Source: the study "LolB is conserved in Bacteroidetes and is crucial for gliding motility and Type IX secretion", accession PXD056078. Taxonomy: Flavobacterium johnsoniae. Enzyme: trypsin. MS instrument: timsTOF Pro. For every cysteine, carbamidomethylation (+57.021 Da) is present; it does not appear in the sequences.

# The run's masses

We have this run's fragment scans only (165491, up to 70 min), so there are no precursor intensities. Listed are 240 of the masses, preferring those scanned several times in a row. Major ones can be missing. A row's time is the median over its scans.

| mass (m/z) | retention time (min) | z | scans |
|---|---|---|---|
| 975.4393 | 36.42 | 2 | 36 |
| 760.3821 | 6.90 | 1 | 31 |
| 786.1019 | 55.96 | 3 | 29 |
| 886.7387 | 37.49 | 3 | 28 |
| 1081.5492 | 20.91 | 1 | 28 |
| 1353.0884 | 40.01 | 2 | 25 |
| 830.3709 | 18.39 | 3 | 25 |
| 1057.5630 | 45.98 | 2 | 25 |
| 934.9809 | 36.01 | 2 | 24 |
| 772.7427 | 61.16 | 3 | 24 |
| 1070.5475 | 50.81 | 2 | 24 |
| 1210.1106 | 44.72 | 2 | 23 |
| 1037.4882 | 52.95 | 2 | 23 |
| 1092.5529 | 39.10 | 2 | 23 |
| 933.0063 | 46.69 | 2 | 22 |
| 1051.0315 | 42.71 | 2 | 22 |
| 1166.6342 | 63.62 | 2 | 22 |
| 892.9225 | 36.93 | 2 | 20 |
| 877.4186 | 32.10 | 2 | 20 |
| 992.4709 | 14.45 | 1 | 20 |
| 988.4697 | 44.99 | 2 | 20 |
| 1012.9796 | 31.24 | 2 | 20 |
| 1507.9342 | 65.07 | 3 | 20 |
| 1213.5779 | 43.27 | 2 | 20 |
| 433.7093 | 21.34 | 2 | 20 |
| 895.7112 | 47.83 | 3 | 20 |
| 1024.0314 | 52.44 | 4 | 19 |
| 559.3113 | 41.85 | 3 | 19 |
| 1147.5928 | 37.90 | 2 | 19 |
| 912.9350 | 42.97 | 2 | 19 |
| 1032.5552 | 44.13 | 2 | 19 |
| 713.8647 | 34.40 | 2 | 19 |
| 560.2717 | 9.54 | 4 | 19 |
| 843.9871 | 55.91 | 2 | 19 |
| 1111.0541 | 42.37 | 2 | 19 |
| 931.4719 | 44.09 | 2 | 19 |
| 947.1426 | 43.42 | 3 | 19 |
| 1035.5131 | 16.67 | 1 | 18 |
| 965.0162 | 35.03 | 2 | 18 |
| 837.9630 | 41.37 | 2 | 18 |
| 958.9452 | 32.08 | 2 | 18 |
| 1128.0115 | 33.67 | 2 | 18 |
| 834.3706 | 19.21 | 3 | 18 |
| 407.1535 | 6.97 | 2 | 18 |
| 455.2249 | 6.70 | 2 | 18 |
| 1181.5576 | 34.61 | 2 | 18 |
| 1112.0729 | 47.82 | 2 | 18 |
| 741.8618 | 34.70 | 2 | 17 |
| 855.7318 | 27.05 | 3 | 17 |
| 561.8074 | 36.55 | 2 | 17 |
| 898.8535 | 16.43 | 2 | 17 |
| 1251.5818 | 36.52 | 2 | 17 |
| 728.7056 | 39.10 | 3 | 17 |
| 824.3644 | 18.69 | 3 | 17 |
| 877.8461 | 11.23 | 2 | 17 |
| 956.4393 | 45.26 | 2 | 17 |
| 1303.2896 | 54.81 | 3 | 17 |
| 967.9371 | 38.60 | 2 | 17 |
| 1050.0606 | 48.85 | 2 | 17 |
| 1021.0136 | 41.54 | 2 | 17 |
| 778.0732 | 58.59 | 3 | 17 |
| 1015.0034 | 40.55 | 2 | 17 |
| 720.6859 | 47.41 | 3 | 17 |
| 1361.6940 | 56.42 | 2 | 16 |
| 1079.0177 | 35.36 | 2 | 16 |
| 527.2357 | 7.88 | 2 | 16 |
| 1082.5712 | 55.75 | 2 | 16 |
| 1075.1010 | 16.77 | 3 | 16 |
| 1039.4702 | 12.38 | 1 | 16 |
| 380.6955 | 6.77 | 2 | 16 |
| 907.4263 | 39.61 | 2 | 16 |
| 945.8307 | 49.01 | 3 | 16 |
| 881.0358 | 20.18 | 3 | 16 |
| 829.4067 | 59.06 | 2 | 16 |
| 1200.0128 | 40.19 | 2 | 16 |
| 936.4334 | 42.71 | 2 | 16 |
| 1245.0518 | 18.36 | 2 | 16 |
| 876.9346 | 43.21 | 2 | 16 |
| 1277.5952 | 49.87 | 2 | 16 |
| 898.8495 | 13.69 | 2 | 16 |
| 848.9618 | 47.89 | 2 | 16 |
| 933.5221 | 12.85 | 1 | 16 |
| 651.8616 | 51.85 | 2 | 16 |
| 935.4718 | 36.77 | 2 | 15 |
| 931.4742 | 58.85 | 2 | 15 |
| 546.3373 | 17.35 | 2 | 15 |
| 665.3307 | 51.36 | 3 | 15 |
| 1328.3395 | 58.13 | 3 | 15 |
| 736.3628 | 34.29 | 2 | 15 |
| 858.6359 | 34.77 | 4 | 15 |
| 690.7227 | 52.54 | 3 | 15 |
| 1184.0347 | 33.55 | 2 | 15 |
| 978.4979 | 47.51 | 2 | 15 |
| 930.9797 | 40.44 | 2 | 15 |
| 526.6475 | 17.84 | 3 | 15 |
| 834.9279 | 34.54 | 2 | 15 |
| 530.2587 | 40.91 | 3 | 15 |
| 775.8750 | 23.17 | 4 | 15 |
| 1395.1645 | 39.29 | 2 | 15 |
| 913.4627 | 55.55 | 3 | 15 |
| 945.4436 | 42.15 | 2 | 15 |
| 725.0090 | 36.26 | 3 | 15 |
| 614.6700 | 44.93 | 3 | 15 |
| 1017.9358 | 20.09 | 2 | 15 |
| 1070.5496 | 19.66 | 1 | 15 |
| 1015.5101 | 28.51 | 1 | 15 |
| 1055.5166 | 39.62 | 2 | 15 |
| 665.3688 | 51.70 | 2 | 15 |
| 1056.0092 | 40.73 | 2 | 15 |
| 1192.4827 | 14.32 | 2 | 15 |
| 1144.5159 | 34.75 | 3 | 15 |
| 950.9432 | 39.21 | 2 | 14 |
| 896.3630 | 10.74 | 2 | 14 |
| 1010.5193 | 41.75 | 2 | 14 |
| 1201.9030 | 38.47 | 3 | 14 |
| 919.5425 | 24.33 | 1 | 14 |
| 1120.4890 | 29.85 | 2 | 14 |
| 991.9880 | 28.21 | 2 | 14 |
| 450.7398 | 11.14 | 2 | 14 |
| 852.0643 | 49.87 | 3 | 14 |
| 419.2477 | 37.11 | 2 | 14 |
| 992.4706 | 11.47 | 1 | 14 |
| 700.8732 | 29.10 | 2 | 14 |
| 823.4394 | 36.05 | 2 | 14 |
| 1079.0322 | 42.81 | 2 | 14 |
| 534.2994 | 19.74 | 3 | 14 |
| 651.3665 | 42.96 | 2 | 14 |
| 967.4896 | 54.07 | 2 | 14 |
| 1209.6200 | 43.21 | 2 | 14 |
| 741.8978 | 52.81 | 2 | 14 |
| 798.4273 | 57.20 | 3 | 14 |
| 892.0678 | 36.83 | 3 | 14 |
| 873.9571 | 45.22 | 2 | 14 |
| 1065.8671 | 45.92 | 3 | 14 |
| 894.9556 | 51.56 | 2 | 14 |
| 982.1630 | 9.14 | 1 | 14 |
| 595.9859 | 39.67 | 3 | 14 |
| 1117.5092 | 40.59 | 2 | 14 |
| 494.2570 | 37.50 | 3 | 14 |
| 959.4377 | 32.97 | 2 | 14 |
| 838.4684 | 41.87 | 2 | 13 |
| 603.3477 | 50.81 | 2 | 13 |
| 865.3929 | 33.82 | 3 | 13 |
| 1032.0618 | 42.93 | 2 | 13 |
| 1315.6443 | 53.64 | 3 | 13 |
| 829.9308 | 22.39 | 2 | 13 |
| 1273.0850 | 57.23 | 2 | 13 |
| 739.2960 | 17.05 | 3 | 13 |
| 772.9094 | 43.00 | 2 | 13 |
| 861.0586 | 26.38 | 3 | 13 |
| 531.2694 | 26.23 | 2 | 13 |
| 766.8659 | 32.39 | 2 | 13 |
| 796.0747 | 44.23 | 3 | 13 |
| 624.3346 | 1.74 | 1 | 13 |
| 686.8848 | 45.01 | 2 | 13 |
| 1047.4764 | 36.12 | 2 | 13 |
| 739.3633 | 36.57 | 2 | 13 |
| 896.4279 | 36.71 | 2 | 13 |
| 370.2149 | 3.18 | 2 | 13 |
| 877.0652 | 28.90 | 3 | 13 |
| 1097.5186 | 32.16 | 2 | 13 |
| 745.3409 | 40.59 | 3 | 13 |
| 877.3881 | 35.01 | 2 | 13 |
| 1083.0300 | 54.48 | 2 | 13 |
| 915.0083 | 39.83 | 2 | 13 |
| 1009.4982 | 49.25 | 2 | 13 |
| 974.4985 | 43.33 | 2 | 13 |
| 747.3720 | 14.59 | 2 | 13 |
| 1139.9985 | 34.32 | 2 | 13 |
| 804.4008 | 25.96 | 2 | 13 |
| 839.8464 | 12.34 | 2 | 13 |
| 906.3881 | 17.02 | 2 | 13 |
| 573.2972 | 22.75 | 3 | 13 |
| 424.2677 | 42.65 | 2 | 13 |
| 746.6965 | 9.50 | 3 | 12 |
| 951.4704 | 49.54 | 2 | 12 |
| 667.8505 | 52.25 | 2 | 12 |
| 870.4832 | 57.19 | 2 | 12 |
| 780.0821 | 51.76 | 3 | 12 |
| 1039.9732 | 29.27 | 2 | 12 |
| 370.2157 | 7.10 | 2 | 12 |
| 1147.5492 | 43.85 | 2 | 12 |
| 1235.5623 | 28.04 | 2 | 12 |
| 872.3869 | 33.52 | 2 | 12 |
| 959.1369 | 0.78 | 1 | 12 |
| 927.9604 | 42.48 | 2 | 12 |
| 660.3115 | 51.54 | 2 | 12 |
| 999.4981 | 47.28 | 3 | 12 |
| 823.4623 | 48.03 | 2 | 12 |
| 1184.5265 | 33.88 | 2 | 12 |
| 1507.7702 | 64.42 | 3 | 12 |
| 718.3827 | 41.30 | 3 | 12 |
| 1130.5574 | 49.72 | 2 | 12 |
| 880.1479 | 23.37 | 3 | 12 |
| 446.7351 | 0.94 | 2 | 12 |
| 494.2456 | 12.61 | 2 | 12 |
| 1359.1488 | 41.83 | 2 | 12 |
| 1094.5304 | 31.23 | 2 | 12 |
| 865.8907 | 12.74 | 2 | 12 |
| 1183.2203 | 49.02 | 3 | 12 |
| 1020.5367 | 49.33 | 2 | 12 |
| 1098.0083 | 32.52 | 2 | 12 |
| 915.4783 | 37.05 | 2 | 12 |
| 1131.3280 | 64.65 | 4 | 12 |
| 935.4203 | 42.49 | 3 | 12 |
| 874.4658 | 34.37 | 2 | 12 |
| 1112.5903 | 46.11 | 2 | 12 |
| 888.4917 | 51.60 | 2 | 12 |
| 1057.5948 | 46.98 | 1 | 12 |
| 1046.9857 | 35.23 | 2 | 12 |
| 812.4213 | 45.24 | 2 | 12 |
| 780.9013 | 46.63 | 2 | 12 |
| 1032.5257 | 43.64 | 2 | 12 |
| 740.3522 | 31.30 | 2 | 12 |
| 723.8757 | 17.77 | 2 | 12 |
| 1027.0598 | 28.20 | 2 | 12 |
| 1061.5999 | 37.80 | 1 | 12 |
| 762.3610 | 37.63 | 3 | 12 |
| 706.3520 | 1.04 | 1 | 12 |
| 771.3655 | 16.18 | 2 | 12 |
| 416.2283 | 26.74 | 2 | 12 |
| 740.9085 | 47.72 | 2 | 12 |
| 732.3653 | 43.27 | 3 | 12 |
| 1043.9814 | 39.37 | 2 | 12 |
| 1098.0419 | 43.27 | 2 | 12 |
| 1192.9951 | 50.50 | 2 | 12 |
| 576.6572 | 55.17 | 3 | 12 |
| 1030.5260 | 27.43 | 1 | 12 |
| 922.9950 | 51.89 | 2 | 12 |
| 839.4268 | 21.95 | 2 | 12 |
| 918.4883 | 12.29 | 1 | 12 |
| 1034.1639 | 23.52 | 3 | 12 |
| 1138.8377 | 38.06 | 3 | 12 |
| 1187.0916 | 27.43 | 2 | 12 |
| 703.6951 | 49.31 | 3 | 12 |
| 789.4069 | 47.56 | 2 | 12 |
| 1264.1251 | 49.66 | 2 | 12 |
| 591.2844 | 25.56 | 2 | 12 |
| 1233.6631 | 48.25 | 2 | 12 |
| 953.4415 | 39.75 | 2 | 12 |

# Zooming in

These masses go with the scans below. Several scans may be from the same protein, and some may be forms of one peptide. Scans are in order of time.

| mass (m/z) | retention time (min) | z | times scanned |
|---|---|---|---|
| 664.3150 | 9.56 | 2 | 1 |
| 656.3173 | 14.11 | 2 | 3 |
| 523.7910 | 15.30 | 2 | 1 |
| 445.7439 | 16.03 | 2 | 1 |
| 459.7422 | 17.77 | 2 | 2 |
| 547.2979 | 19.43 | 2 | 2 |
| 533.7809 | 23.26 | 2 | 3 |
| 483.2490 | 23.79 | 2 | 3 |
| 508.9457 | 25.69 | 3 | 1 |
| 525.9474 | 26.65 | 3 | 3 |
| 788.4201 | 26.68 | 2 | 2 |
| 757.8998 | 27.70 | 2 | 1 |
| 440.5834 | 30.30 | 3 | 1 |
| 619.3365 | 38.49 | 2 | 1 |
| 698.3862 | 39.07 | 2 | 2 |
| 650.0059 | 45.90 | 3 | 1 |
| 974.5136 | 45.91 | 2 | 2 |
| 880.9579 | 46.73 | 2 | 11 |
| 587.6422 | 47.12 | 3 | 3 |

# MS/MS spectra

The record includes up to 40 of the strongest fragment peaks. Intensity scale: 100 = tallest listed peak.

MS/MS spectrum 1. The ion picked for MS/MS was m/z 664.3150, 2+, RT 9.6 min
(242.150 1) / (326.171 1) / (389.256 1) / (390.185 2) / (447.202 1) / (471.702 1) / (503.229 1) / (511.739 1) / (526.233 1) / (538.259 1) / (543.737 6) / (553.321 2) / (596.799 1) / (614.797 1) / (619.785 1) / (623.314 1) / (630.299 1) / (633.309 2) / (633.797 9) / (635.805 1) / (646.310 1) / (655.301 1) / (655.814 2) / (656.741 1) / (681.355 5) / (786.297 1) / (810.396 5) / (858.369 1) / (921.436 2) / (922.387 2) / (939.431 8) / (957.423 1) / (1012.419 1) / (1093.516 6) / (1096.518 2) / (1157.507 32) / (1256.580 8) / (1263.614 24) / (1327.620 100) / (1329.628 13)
Match: AVAM(+15.99)EEEYNKK
Assignment confidence: confident, 99%
Other contenders: none
Protein: Lon protease (lon, A5FG89)
Peak labels:
- 389.256: y(3)
- 681.355: y(5)
- 810.396: y(6)
- 939.431: y(7)
- 543.737: y(8)²⁺
- 1157.507: y(9)
- 1256.580: y(10)
- 242.150: b(3)
- 921.436: y(7)-H2O
- 511.739: y(8)-CH4SO²⁺
- 1093.516: y(9)-CH4SO
- 619.785: y(10)-H2O²⁺
- 655.301: prec-H2O²⁺
- 1327.620: prec

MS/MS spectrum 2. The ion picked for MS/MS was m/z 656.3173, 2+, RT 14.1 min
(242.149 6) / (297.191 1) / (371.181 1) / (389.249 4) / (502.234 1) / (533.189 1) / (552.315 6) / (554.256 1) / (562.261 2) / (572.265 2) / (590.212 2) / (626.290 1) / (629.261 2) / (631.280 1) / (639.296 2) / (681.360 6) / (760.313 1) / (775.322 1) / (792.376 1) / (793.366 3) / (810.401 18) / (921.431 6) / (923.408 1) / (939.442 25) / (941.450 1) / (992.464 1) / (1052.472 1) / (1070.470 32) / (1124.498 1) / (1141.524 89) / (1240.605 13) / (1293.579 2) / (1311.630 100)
Against scan 1, the neutral mass is about 16.00 Da lighter. Shared peaks include that scan's b(3), y(3), y(5), y(6) and y(7). Moved by the same mass: that scan's y(9) to 1141.524, y(10) to 1240.605.
Match: AVAMEEEYNKK
Assignment confidence: confident, 99%
Other contenders: none
Protein: Lon protease (lon, A5FG89)
Peak labels:
- 389.249: y(3)
- 552.315: y(4)
- 681.360: y(5)
- 810.401: y(6)
- 939.442: y(7)
- 1070.470: y(8)
- 1141.524: y(9)
- 1240.605: y(10)
- 242.149: b(3)
- 502.234: b(5)
- 631.280: b(6)
- 760.313: b(7)
- 792.376: y(6)-H2O
- 793.366: y(6)-NH3
- 921.431: y(7)-H2O
- 1052.472: y(8)-H2O
- 1124.498: y(9)-NH3
- 562.261: y(9)-H2O²⁺
- 1311.630: prec

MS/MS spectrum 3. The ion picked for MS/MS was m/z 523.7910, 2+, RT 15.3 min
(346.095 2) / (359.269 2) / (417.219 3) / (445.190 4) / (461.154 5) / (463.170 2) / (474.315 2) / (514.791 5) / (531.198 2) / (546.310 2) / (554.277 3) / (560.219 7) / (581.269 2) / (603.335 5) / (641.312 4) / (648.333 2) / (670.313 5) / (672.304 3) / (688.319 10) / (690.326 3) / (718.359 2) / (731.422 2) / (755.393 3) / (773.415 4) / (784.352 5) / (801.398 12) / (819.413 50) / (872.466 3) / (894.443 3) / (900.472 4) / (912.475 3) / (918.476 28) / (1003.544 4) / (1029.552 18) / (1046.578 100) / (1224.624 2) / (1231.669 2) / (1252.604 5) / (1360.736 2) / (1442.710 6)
Match: KVTDEDIVK
Assignment confidence: confident, 99%
Other contenders: none
Protein: Lon protease (lon, A5FG89)
Peak labels:
- 359.269: y(3)
- 603.335: y(5)
- 718.359: y(6)
- 819.413: y(7)
- 918.476: y(8)
- 688.319: b(6)
- 801.398: b(7)
- 900.472: b(8)
- 670.313: b(6)-H2O
- 514.791: prec-H2O²⁺
- 1046.578: prec
- 461.154: int. TDED

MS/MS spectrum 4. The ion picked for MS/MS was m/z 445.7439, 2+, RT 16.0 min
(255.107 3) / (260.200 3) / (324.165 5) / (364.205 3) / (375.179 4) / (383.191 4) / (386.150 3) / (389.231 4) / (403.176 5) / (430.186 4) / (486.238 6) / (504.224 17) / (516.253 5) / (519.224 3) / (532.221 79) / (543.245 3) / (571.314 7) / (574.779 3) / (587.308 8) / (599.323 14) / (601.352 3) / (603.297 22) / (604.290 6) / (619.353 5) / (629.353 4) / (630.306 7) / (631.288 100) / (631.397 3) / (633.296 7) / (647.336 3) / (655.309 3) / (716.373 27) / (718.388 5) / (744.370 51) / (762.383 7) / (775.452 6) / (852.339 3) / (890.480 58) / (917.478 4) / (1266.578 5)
Match: DRMEVIK
Assignment confidence: probable, 95%
Other contenders: none
Protein: Lon protease (lon, A5FG89)
Peak labels:
- 260.200: y(2)
- 619.353: y(5)
- 775.452: y(6)
- 403.176: b(3)
- 532.221: b(4)
- 631.288: b(5)
- 744.370: b(6)
- 255.107: b(2)-NH3
- 386.150: b(3)-NH3
- 375.179: a(3)
- 504.224: a(4)
- 603.297: a(5)
- 890.480: prec

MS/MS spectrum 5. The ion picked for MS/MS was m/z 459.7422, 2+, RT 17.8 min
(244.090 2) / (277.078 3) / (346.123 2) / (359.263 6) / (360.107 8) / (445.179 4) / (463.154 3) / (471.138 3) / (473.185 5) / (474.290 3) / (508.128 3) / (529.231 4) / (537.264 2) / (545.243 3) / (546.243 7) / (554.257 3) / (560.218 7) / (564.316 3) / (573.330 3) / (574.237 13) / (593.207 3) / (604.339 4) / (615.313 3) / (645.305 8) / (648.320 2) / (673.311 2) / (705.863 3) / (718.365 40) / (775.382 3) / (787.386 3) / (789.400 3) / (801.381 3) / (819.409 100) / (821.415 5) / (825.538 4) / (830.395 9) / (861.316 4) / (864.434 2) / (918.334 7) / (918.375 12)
Against scan 3, this peptide measures about 128.10 Da lighter. Recurring here: scan 3's y(3), y(6) and y(7). Moved by the same mass: scan 3's b(6) to 560.218 (b(5) here), b(7) to 673.311 (b(6) here).
Match: VTDEDIVK
Assignment confidence: confident, 99%
Other contenders: none
Protein: Lon protease (lon, A5FG89)
Peak labels:
- 359.263: y(3)
- 474.290: y(4)
- 718.365: y(6)
- 819.409: y(7)
- 560.218: b(5)
- 673.311: b(6)
- 645.305: a(6)
- 346.123: int. TDE
- 473.185: int. DEDI

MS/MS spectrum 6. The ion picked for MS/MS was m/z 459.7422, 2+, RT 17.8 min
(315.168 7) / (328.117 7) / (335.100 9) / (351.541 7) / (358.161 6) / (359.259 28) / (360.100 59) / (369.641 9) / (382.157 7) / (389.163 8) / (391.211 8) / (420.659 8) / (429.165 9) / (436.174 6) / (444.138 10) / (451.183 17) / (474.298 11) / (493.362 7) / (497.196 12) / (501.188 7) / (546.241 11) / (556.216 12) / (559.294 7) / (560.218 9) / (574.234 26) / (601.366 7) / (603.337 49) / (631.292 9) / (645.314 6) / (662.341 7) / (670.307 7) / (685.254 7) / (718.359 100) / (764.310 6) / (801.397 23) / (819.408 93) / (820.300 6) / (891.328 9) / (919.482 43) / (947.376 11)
Same precursor as scan 5 and at about the same time. Recurring here: that scan's b(5), y(3), y(4), y(6) and y(7).
Match: VTDEDIVK
Assignment confidence: confident, 99%
Other contenders: none
Protein: Lon protease (lon, A5FG89)
Peak labels:
- 359.259: y(3)
- 474.298: y(4)
- 603.337: y(5)
- 718.359: y(6)
- 819.408: y(7)
- 560.218: b(5)
- 801.397: y(7)-H2O
- 358.161: int. EDI
- 360.100: int. DED

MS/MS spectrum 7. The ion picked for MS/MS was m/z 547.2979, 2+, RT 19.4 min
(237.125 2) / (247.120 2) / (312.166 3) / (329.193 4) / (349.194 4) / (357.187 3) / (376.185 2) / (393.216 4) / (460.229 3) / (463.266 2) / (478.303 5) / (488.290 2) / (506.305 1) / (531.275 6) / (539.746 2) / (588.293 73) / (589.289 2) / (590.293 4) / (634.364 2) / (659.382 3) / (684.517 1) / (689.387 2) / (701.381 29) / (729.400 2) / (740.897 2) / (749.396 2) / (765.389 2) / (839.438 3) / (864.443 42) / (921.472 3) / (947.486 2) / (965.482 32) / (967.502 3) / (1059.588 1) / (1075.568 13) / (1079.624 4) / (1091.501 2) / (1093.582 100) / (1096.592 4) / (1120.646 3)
Match: KTYIGAMPGR
Assignment confidence: confident, 99%
Other contenders: none
Protein: Lon protease (lon, A5FG89)
Peak labels:
- 329.193: y(3)
- 460.229: y(4)
- 531.275: y(5)
- 588.293: y(6)
- 701.381: y(7)
- 864.443: y(8)
- 965.482: y(9)
- 393.216: b(3)
- 506.305: b(4)
- 634.364: b(6)
- 765.389: b(7)
- 312.166: y(3)-NH3
- 947.486: y(9)-H2O
- 376.185: b(3)-NH3
- 488.290: b(4)-H2O
- 478.303: a(4)
- 1093.582: prec

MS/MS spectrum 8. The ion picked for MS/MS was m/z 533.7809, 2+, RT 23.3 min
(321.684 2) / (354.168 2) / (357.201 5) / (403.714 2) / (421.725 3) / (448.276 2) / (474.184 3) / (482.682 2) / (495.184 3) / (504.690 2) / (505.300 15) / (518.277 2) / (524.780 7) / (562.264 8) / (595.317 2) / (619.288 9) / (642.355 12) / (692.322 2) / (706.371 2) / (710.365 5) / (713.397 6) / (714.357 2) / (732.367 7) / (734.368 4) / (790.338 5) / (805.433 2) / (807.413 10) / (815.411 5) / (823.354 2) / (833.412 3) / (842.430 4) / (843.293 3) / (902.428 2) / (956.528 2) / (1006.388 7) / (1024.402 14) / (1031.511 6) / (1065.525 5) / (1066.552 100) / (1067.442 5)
Match: (-17.03)-QLEAHGLTSK
Assignment confidence: confident, 99%
Other contenders: none
Protein: Lon protease (lon, A5FG89)
Peak labels:
- 448.276: y(4)
- 505.300: y(5)
- 642.355: y(6)
- 321.684: y(6)²⁺
- 713.397: y(7)
- 357.201: y(7)²⁺
- 842.430: y(8)
- 421.725: y(8)²⁺
- 354.168: b(3)
- 562.264: b(5)
- 619.288: b(6)
- 732.367: b(7)
- 833.412: b(8)
- 714.357: b(7)-H2O
- 815.411: b(8)-H2O
- 902.428: b(9)-H2O
- 524.780: prec-H2O²⁺
- 1066.552: prec

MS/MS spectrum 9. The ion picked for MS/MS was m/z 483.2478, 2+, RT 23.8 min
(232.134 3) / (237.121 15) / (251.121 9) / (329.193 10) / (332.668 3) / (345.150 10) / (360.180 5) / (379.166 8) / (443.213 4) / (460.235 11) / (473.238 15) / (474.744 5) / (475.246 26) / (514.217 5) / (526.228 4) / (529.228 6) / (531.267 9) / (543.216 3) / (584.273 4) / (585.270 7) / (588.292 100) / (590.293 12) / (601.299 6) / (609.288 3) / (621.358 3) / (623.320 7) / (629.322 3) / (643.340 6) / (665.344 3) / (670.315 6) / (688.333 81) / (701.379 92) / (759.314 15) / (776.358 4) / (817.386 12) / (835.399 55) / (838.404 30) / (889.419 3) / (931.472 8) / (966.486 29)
Against scan 7, the neutral mass is about 128.10 Da lighter. Shared peaks include scan 7's y(3), y(4), y(5), y(6) and y(7).
Match: TYIGAMPGR
Assignment confidence: confident, 99%
Other contenders: none
Protein: Lon protease (lon, A5FG89)
Peak labels:
- 329.193: y(3)
- 460.235: y(4)
- 531.267: y(5)
- 588.292: y(6)
- 701.379: y(7)
- 443.213: y(4)-NH3
- 237.121: a(2)
Further peaks fit a co-eluting peptide: MFSQYYK, charge 2, m/z 483.72; its peaks: y(3) 473.238, y(4) 601.299, y(5) 688.333, y(6) 835.399

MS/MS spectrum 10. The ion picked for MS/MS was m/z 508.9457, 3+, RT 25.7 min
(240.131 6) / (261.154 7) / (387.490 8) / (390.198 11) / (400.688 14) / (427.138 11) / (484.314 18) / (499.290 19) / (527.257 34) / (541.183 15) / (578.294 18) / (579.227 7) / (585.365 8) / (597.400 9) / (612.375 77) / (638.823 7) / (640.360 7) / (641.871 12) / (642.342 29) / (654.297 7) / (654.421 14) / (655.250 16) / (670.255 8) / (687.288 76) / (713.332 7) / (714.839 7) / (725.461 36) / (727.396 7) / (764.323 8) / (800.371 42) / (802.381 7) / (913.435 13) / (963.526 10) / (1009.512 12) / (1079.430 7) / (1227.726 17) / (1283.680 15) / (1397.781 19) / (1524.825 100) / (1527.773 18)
Match: AGIKEIILCHENK
Assignment confidence: confident, 99%
Other contenders: none
Protein: Lon protease (lon, A5FG89)
Peak labels:
- 261.154: y(2)
- 390.198: y(3)
- 527.257: y(4)
- 687.288: y(5)
- 800.371: y(6)
- 400.688: y(6)²⁺
- 578.294: y(9)²⁺
- 1283.680: y(10)
- 642.342: y(10)²⁺
- 727.396: y(12)²⁺
- 499.290: b(5)
- 612.375: b(6)
- 725.461: b(7)
- 670.255: y(5)-NH3
- 1009.512: y(8)-NH3
- 1524.825: prec
- 427.138: int. CHE
- 484.314: int. IKEI
- 541.183: int. CHEN

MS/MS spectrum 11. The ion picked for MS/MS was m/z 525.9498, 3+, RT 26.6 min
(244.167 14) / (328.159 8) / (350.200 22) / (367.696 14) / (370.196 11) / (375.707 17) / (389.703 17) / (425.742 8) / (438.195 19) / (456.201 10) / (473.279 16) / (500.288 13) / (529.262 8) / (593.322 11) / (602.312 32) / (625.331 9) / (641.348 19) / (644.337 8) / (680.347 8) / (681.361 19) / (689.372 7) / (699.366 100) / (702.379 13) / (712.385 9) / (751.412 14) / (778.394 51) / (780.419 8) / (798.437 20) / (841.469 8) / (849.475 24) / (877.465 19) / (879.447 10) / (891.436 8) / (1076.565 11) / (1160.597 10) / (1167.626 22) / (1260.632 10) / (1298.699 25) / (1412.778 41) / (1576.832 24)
Match: YNIHLHVPEGATPK
Assignment confidence: confident, 99%
Other contenders: none
Protein: Lon protease (lon, A5FG89)
Peak labels:
- 244.167: y(2)
- 473.279: y(5)
- 602.312: y(6)
- 699.366: y(7)
- 798.437: y(8)
- 593.322: y(11)²⁺
- 1298.699: y(12)
- 1412.778: y(13)
- 641.348: b(5)
- 778.394: b(6)
- 389.703: b(6)²⁺
- 877.465: b(7)
- 1160.597: b(10)
- 681.361: y(7)-H2O
- 780.419: y(8)-H2O
- 1167.626: y(11)-H2O
- 849.475: a(7)

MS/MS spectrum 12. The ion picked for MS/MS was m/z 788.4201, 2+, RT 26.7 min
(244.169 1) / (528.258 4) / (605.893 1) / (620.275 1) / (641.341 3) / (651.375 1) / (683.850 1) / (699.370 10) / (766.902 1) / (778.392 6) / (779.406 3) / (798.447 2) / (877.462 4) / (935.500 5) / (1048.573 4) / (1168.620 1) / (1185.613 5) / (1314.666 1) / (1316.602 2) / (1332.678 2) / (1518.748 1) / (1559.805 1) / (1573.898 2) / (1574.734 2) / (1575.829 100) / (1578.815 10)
Same neutral mass as scan 11, at another charge and at about the same time. Shared peaks include scan 11's b(5), b(6), b(7), y(2), y(7) and y(8).
Match: YNIHLHVPEGATPK
Assignment confidence: probable, 90%
Other contenders: none
Protein: Lon protease (lon, A5FG89)
Peak labels:
- 244.169: y(2)
- 699.370: y(7)
- 798.447: y(8)
- 935.500: y(9)
- 1048.573: y(10)
- 528.258: b(4)
- 641.341: b(5)
- 778.392: b(6)
- 877.462: b(7)
- 1332.678: b(12)
- 1168.620: y(11)-NH3
- 1314.666: b(12)-H2O
- 779.406: prec-H2O²⁺
- 1575.829: prec

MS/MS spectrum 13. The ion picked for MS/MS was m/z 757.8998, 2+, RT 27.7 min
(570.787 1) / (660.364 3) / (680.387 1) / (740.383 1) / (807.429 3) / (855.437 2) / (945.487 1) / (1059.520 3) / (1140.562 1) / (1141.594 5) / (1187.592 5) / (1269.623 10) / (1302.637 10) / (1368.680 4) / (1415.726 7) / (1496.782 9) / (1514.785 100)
Match: VLDKDHFGLDEVK
Assignment confidence: confident, 99%
Other contenders: none
Protein: Lon protease (lon, A5FG89)
Peak labels:
- 660.364: y(6)
- 807.429: y(7)
- 1059.520: y(9)
- 1187.592: y(10)
- 1302.637: y(11)
- 1415.726: y(12)
- 855.437: b(7)
- 1140.562: b(10)
- 570.787: b(10)²⁺
- 1269.623: b(11)
- 1368.680: b(12)
- 1514.785: prec

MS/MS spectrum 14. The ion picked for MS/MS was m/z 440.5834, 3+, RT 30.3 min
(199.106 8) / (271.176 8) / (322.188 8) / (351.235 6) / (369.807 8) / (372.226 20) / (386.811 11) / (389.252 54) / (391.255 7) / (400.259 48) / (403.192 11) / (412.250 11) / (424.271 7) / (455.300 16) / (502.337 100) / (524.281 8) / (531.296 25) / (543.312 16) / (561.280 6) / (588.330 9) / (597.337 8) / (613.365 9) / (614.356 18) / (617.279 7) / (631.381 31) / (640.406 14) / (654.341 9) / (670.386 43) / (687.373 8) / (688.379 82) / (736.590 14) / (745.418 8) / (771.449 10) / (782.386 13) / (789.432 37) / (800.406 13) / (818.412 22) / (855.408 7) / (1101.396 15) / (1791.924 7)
Match: KSLAMTGEITLR
Assignment confidence: probable, 90%
Other contenders: none
Protein: Lon protease (lon, A5FG89)
Peak labels:
- 389.252: y(3)
- 502.337: y(4)
- 631.381: y(5)
- 400.259: b(4)
- 531.296: b(5)
- 818.412: b(8)
- 271.176: y(2)-NH3
- 372.226: y(3)-NH3
- 613.365: y(5)-H2O
- 614.356: y(5)-NH3
- 670.386: y(6)-H2O
- 199.106: b(2)-NH3
- 800.406: b(8)-H2O

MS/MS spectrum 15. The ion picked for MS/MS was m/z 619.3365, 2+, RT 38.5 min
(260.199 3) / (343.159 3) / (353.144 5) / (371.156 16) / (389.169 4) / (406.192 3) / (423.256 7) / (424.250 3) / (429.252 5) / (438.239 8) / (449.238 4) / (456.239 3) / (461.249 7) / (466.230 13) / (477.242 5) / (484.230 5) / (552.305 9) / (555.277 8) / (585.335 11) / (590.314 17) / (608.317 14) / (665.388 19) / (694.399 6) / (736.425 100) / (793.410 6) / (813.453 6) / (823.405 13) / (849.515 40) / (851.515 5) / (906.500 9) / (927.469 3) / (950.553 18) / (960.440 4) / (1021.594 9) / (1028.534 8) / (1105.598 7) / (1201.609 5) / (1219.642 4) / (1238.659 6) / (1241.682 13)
Match: ESATIALEYIK
Assignment confidence: confident, 99%
Other contenders: none
Protein: Lon protease (lon, A5FG89)
Peak labels:
- 260.199: y(2)
- 423.256: y(3)
- 552.305: y(4)
- 665.388: y(5)
- 736.425: y(6)
- 849.515: y(7)
- 950.553: y(8)
- 1021.594: y(9)
- 389.169: b(4)
- 371.156: b(4)-H2O
- 555.277: b(6)-H2O

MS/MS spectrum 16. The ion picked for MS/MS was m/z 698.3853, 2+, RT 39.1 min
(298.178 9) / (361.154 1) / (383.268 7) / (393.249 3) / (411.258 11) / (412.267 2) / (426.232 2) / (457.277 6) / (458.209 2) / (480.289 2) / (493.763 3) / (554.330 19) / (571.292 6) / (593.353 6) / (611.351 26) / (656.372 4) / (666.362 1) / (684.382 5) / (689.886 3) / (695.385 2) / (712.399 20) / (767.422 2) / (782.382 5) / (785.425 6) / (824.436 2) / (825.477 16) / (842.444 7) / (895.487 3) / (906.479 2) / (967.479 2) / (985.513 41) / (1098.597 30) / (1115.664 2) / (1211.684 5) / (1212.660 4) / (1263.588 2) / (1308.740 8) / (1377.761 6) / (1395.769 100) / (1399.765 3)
Match: SPIICLTGPPGVGK
Assignment confidence: confident, 99%
Other contenders: none
Protein: Lon protease (lon, A5FG89)
Peak labels:
- 457.277: y(5)
- 554.330: y(6)
- 611.351: y(7)
- 712.399: y(8)
- 825.477: y(9)
- 985.513: y(10)
- 1098.597: y(11)
- 1211.684: y(12)
- 1308.740: y(13)
- 298.178: b(3)
- 411.258: b(4)
- 571.292: b(5)
- 684.382: b(6)
- 785.425: b(7)
- 842.444: b(8)
- 393.249: b(4)-H2O
- 666.362: b(6)-H2O
- 824.436: b(8)-H2O
- 383.268: a(4)
- 1395.769: prec

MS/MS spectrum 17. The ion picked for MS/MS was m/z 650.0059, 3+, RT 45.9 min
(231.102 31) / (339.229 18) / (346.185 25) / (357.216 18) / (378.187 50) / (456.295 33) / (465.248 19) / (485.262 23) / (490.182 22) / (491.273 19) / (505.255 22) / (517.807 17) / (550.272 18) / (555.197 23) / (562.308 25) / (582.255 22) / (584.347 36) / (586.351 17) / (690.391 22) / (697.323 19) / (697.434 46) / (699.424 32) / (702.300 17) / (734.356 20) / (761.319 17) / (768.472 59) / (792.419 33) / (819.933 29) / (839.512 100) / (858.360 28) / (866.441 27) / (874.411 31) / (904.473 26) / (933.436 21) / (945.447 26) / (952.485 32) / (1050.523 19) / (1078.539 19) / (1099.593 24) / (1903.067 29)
Match: VMFIATSNNMAAIQPALR
Assignment confidence: probable, 90%
Other contenders: none
Protein: Lon protease (lon, A5FG89)
Peak labels:
- 456.295: y(4)
- 584.347: y(5)
- 697.434: y(6)
- 768.472: y(7)
- 839.512: y(8)
- 378.187: b(3)
- 491.273: b(4)
- 562.308: b(5)

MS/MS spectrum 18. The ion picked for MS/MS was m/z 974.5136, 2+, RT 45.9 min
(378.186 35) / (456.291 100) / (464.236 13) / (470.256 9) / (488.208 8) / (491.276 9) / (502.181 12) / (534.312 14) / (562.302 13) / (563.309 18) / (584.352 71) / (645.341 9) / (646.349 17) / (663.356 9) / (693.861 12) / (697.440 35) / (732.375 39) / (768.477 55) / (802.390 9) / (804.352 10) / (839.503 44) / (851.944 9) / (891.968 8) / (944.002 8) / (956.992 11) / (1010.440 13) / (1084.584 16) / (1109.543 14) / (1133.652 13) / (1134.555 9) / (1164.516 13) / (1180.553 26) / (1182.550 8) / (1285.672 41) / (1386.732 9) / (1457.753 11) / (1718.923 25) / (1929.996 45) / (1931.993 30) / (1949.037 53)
The same neutral mass as scan 17, at another charge and at about the same time. Recurring here: scan 17's b(3), b(4), b(5), y(4), y(5), y(6), y(7) and y(8).
Match: VMFIATSNNMAAIQPALR
Assignment confidence: confident, 99%
Other contenders: none
Protein: Lon protease (lon, A5FG89)
Peak labels:
- 456.291: y(4)
- 584.352: y(5)
- 697.440: y(6)
- 768.477: y(7)
- 839.503: y(8)
- 1084.584: y(10)
- 1285.672: y(12)
- 1386.732: y(13)
- 693.861: y(13)²⁺
- 1457.753: y(14)
- 378.186: b(3)
- 491.276: b(4)
- 562.302: b(5)
- 663.356: b(6)
- 1180.553: b(11)
- 645.341: b(6)-H2O
- 732.375: b(7)-H2O
- 534.312: a(5)

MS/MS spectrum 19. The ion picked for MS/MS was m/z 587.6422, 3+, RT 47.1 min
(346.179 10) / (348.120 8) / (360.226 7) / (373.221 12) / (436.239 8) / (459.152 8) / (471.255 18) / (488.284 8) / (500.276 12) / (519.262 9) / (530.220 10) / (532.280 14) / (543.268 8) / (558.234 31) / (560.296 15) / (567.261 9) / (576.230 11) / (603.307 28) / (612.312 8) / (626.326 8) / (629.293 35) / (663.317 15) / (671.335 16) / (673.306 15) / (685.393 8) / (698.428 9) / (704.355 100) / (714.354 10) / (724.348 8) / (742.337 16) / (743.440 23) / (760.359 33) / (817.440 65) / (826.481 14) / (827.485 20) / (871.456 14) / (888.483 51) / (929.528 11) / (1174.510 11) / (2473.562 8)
Match: EMSEVLAIALTDQNVK
Assignment confidence: possible, 50%
Other contenders: EMSEVLALALTDQNVK - possible, 50%
I/L variants: identical fragment masses.
Protein: Lon protease (lon, A5FG89)
Peak labels under the best match:
- 360.226: y(3)
- 488.284: y(4)
- 603.307: y(5)
- 704.355: y(6)
- 817.440: y(7)
- 888.483: y(8)
- 348.120: b(3)
- 576.230: b(5)
- 760.359: b(7)
- 471.255: y(4)-NH3
- 871.456: y(8)-NH3
- 459.152: b(4)-H2O
- 742.337: b(7)-H2O

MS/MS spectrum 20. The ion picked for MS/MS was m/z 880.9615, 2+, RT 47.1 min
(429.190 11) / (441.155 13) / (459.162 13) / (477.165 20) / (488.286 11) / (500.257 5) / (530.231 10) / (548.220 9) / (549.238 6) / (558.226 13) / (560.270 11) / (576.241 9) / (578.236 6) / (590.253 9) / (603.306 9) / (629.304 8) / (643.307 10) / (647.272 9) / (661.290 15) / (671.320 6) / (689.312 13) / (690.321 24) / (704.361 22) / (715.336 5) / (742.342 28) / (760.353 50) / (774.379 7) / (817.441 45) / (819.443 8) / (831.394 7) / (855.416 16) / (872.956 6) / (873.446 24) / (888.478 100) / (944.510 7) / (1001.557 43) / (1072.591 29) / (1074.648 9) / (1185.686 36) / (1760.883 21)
Match: EMSEVLAIALTDQNVK
Assignment confidence: possible, 50%
Other contenders: EMSEVLALALTDQNVK - possible, 50%
I/L variants: identical fragment masses.
Protein: Lon protease (lon, A5FG89)
Peak labels under the best match:
- 488.286: y(4)
- 603.306: y(5)
- 704.361: y(6)
- 817.441: y(7)
- 888.478: y(8)
- 1001.557: y(9)
- 1072.591: y(10)
- 1185.686: y(11)
- 477.165: b(4)
- 576.241: b(5)
- 689.312: b(6)
- 760.353: b(7)
- 873.446: b(8)
- 459.162: b(4)-H2O
- 558.226: b(5)-H2O
- 671.320: b(6)-H2O
- 742.342: b(7)-H2O
- 855.416: b(8)-H2O

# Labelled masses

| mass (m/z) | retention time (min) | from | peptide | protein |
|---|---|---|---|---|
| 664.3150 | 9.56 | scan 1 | AVAM(+15.99)EEEYNKK | lon |
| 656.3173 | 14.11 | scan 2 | AVAMEEEYNKK | lon |
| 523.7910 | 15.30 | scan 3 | KVTDEDIVK | lon |
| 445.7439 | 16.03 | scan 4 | DRMEVIK | lon |
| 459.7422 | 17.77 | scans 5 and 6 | VTDEDIVK | lon |
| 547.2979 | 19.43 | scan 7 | KTYIGAMPGR | lon |
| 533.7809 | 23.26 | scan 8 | (-17.03)-QLEAHGLTSK | lon |
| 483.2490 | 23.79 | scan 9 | TYIGAMPGR | lon |
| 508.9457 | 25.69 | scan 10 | AGIKEIILCHENK | lon |
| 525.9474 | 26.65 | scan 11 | YNIHLHVPEGATPK | lon |
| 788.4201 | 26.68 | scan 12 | YNIHLHVPEGATPK | lon |
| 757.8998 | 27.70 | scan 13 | VLDKDHFGLDEVK | lon |
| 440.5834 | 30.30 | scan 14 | KSLAMTGEITLR | lon |
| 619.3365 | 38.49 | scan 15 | ESATIALEYIK | lon |
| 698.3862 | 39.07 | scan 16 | SPIICLTGPPGVGK | lon |
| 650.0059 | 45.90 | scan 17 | VMFIATSNNMAAIQPALR | lon |
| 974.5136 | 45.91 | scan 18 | VMFIATSNNMAAIQPALR | lon |
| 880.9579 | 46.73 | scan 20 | EMSEVLAIALTDQNVK (I or L uncertain) | lon |
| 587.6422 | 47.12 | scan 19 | EMSEVLAIALTDQNVK (I or L uncertain) | lon |

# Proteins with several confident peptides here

- Scans 1, 2, 3, 4, 5, 6, 7, 8, 9, 10, 11, 12, 13, 14, 15, 16, 17, 18, 19 and 20: 15 peptides of Lon protease (lon, A5FG89). These scans cover residues 353-365, 383-396, 430-439, 500-524, 545-554, 593-611, 670-680, 696-709, 733-744, 763-775 and 796-811 of its 817 residues.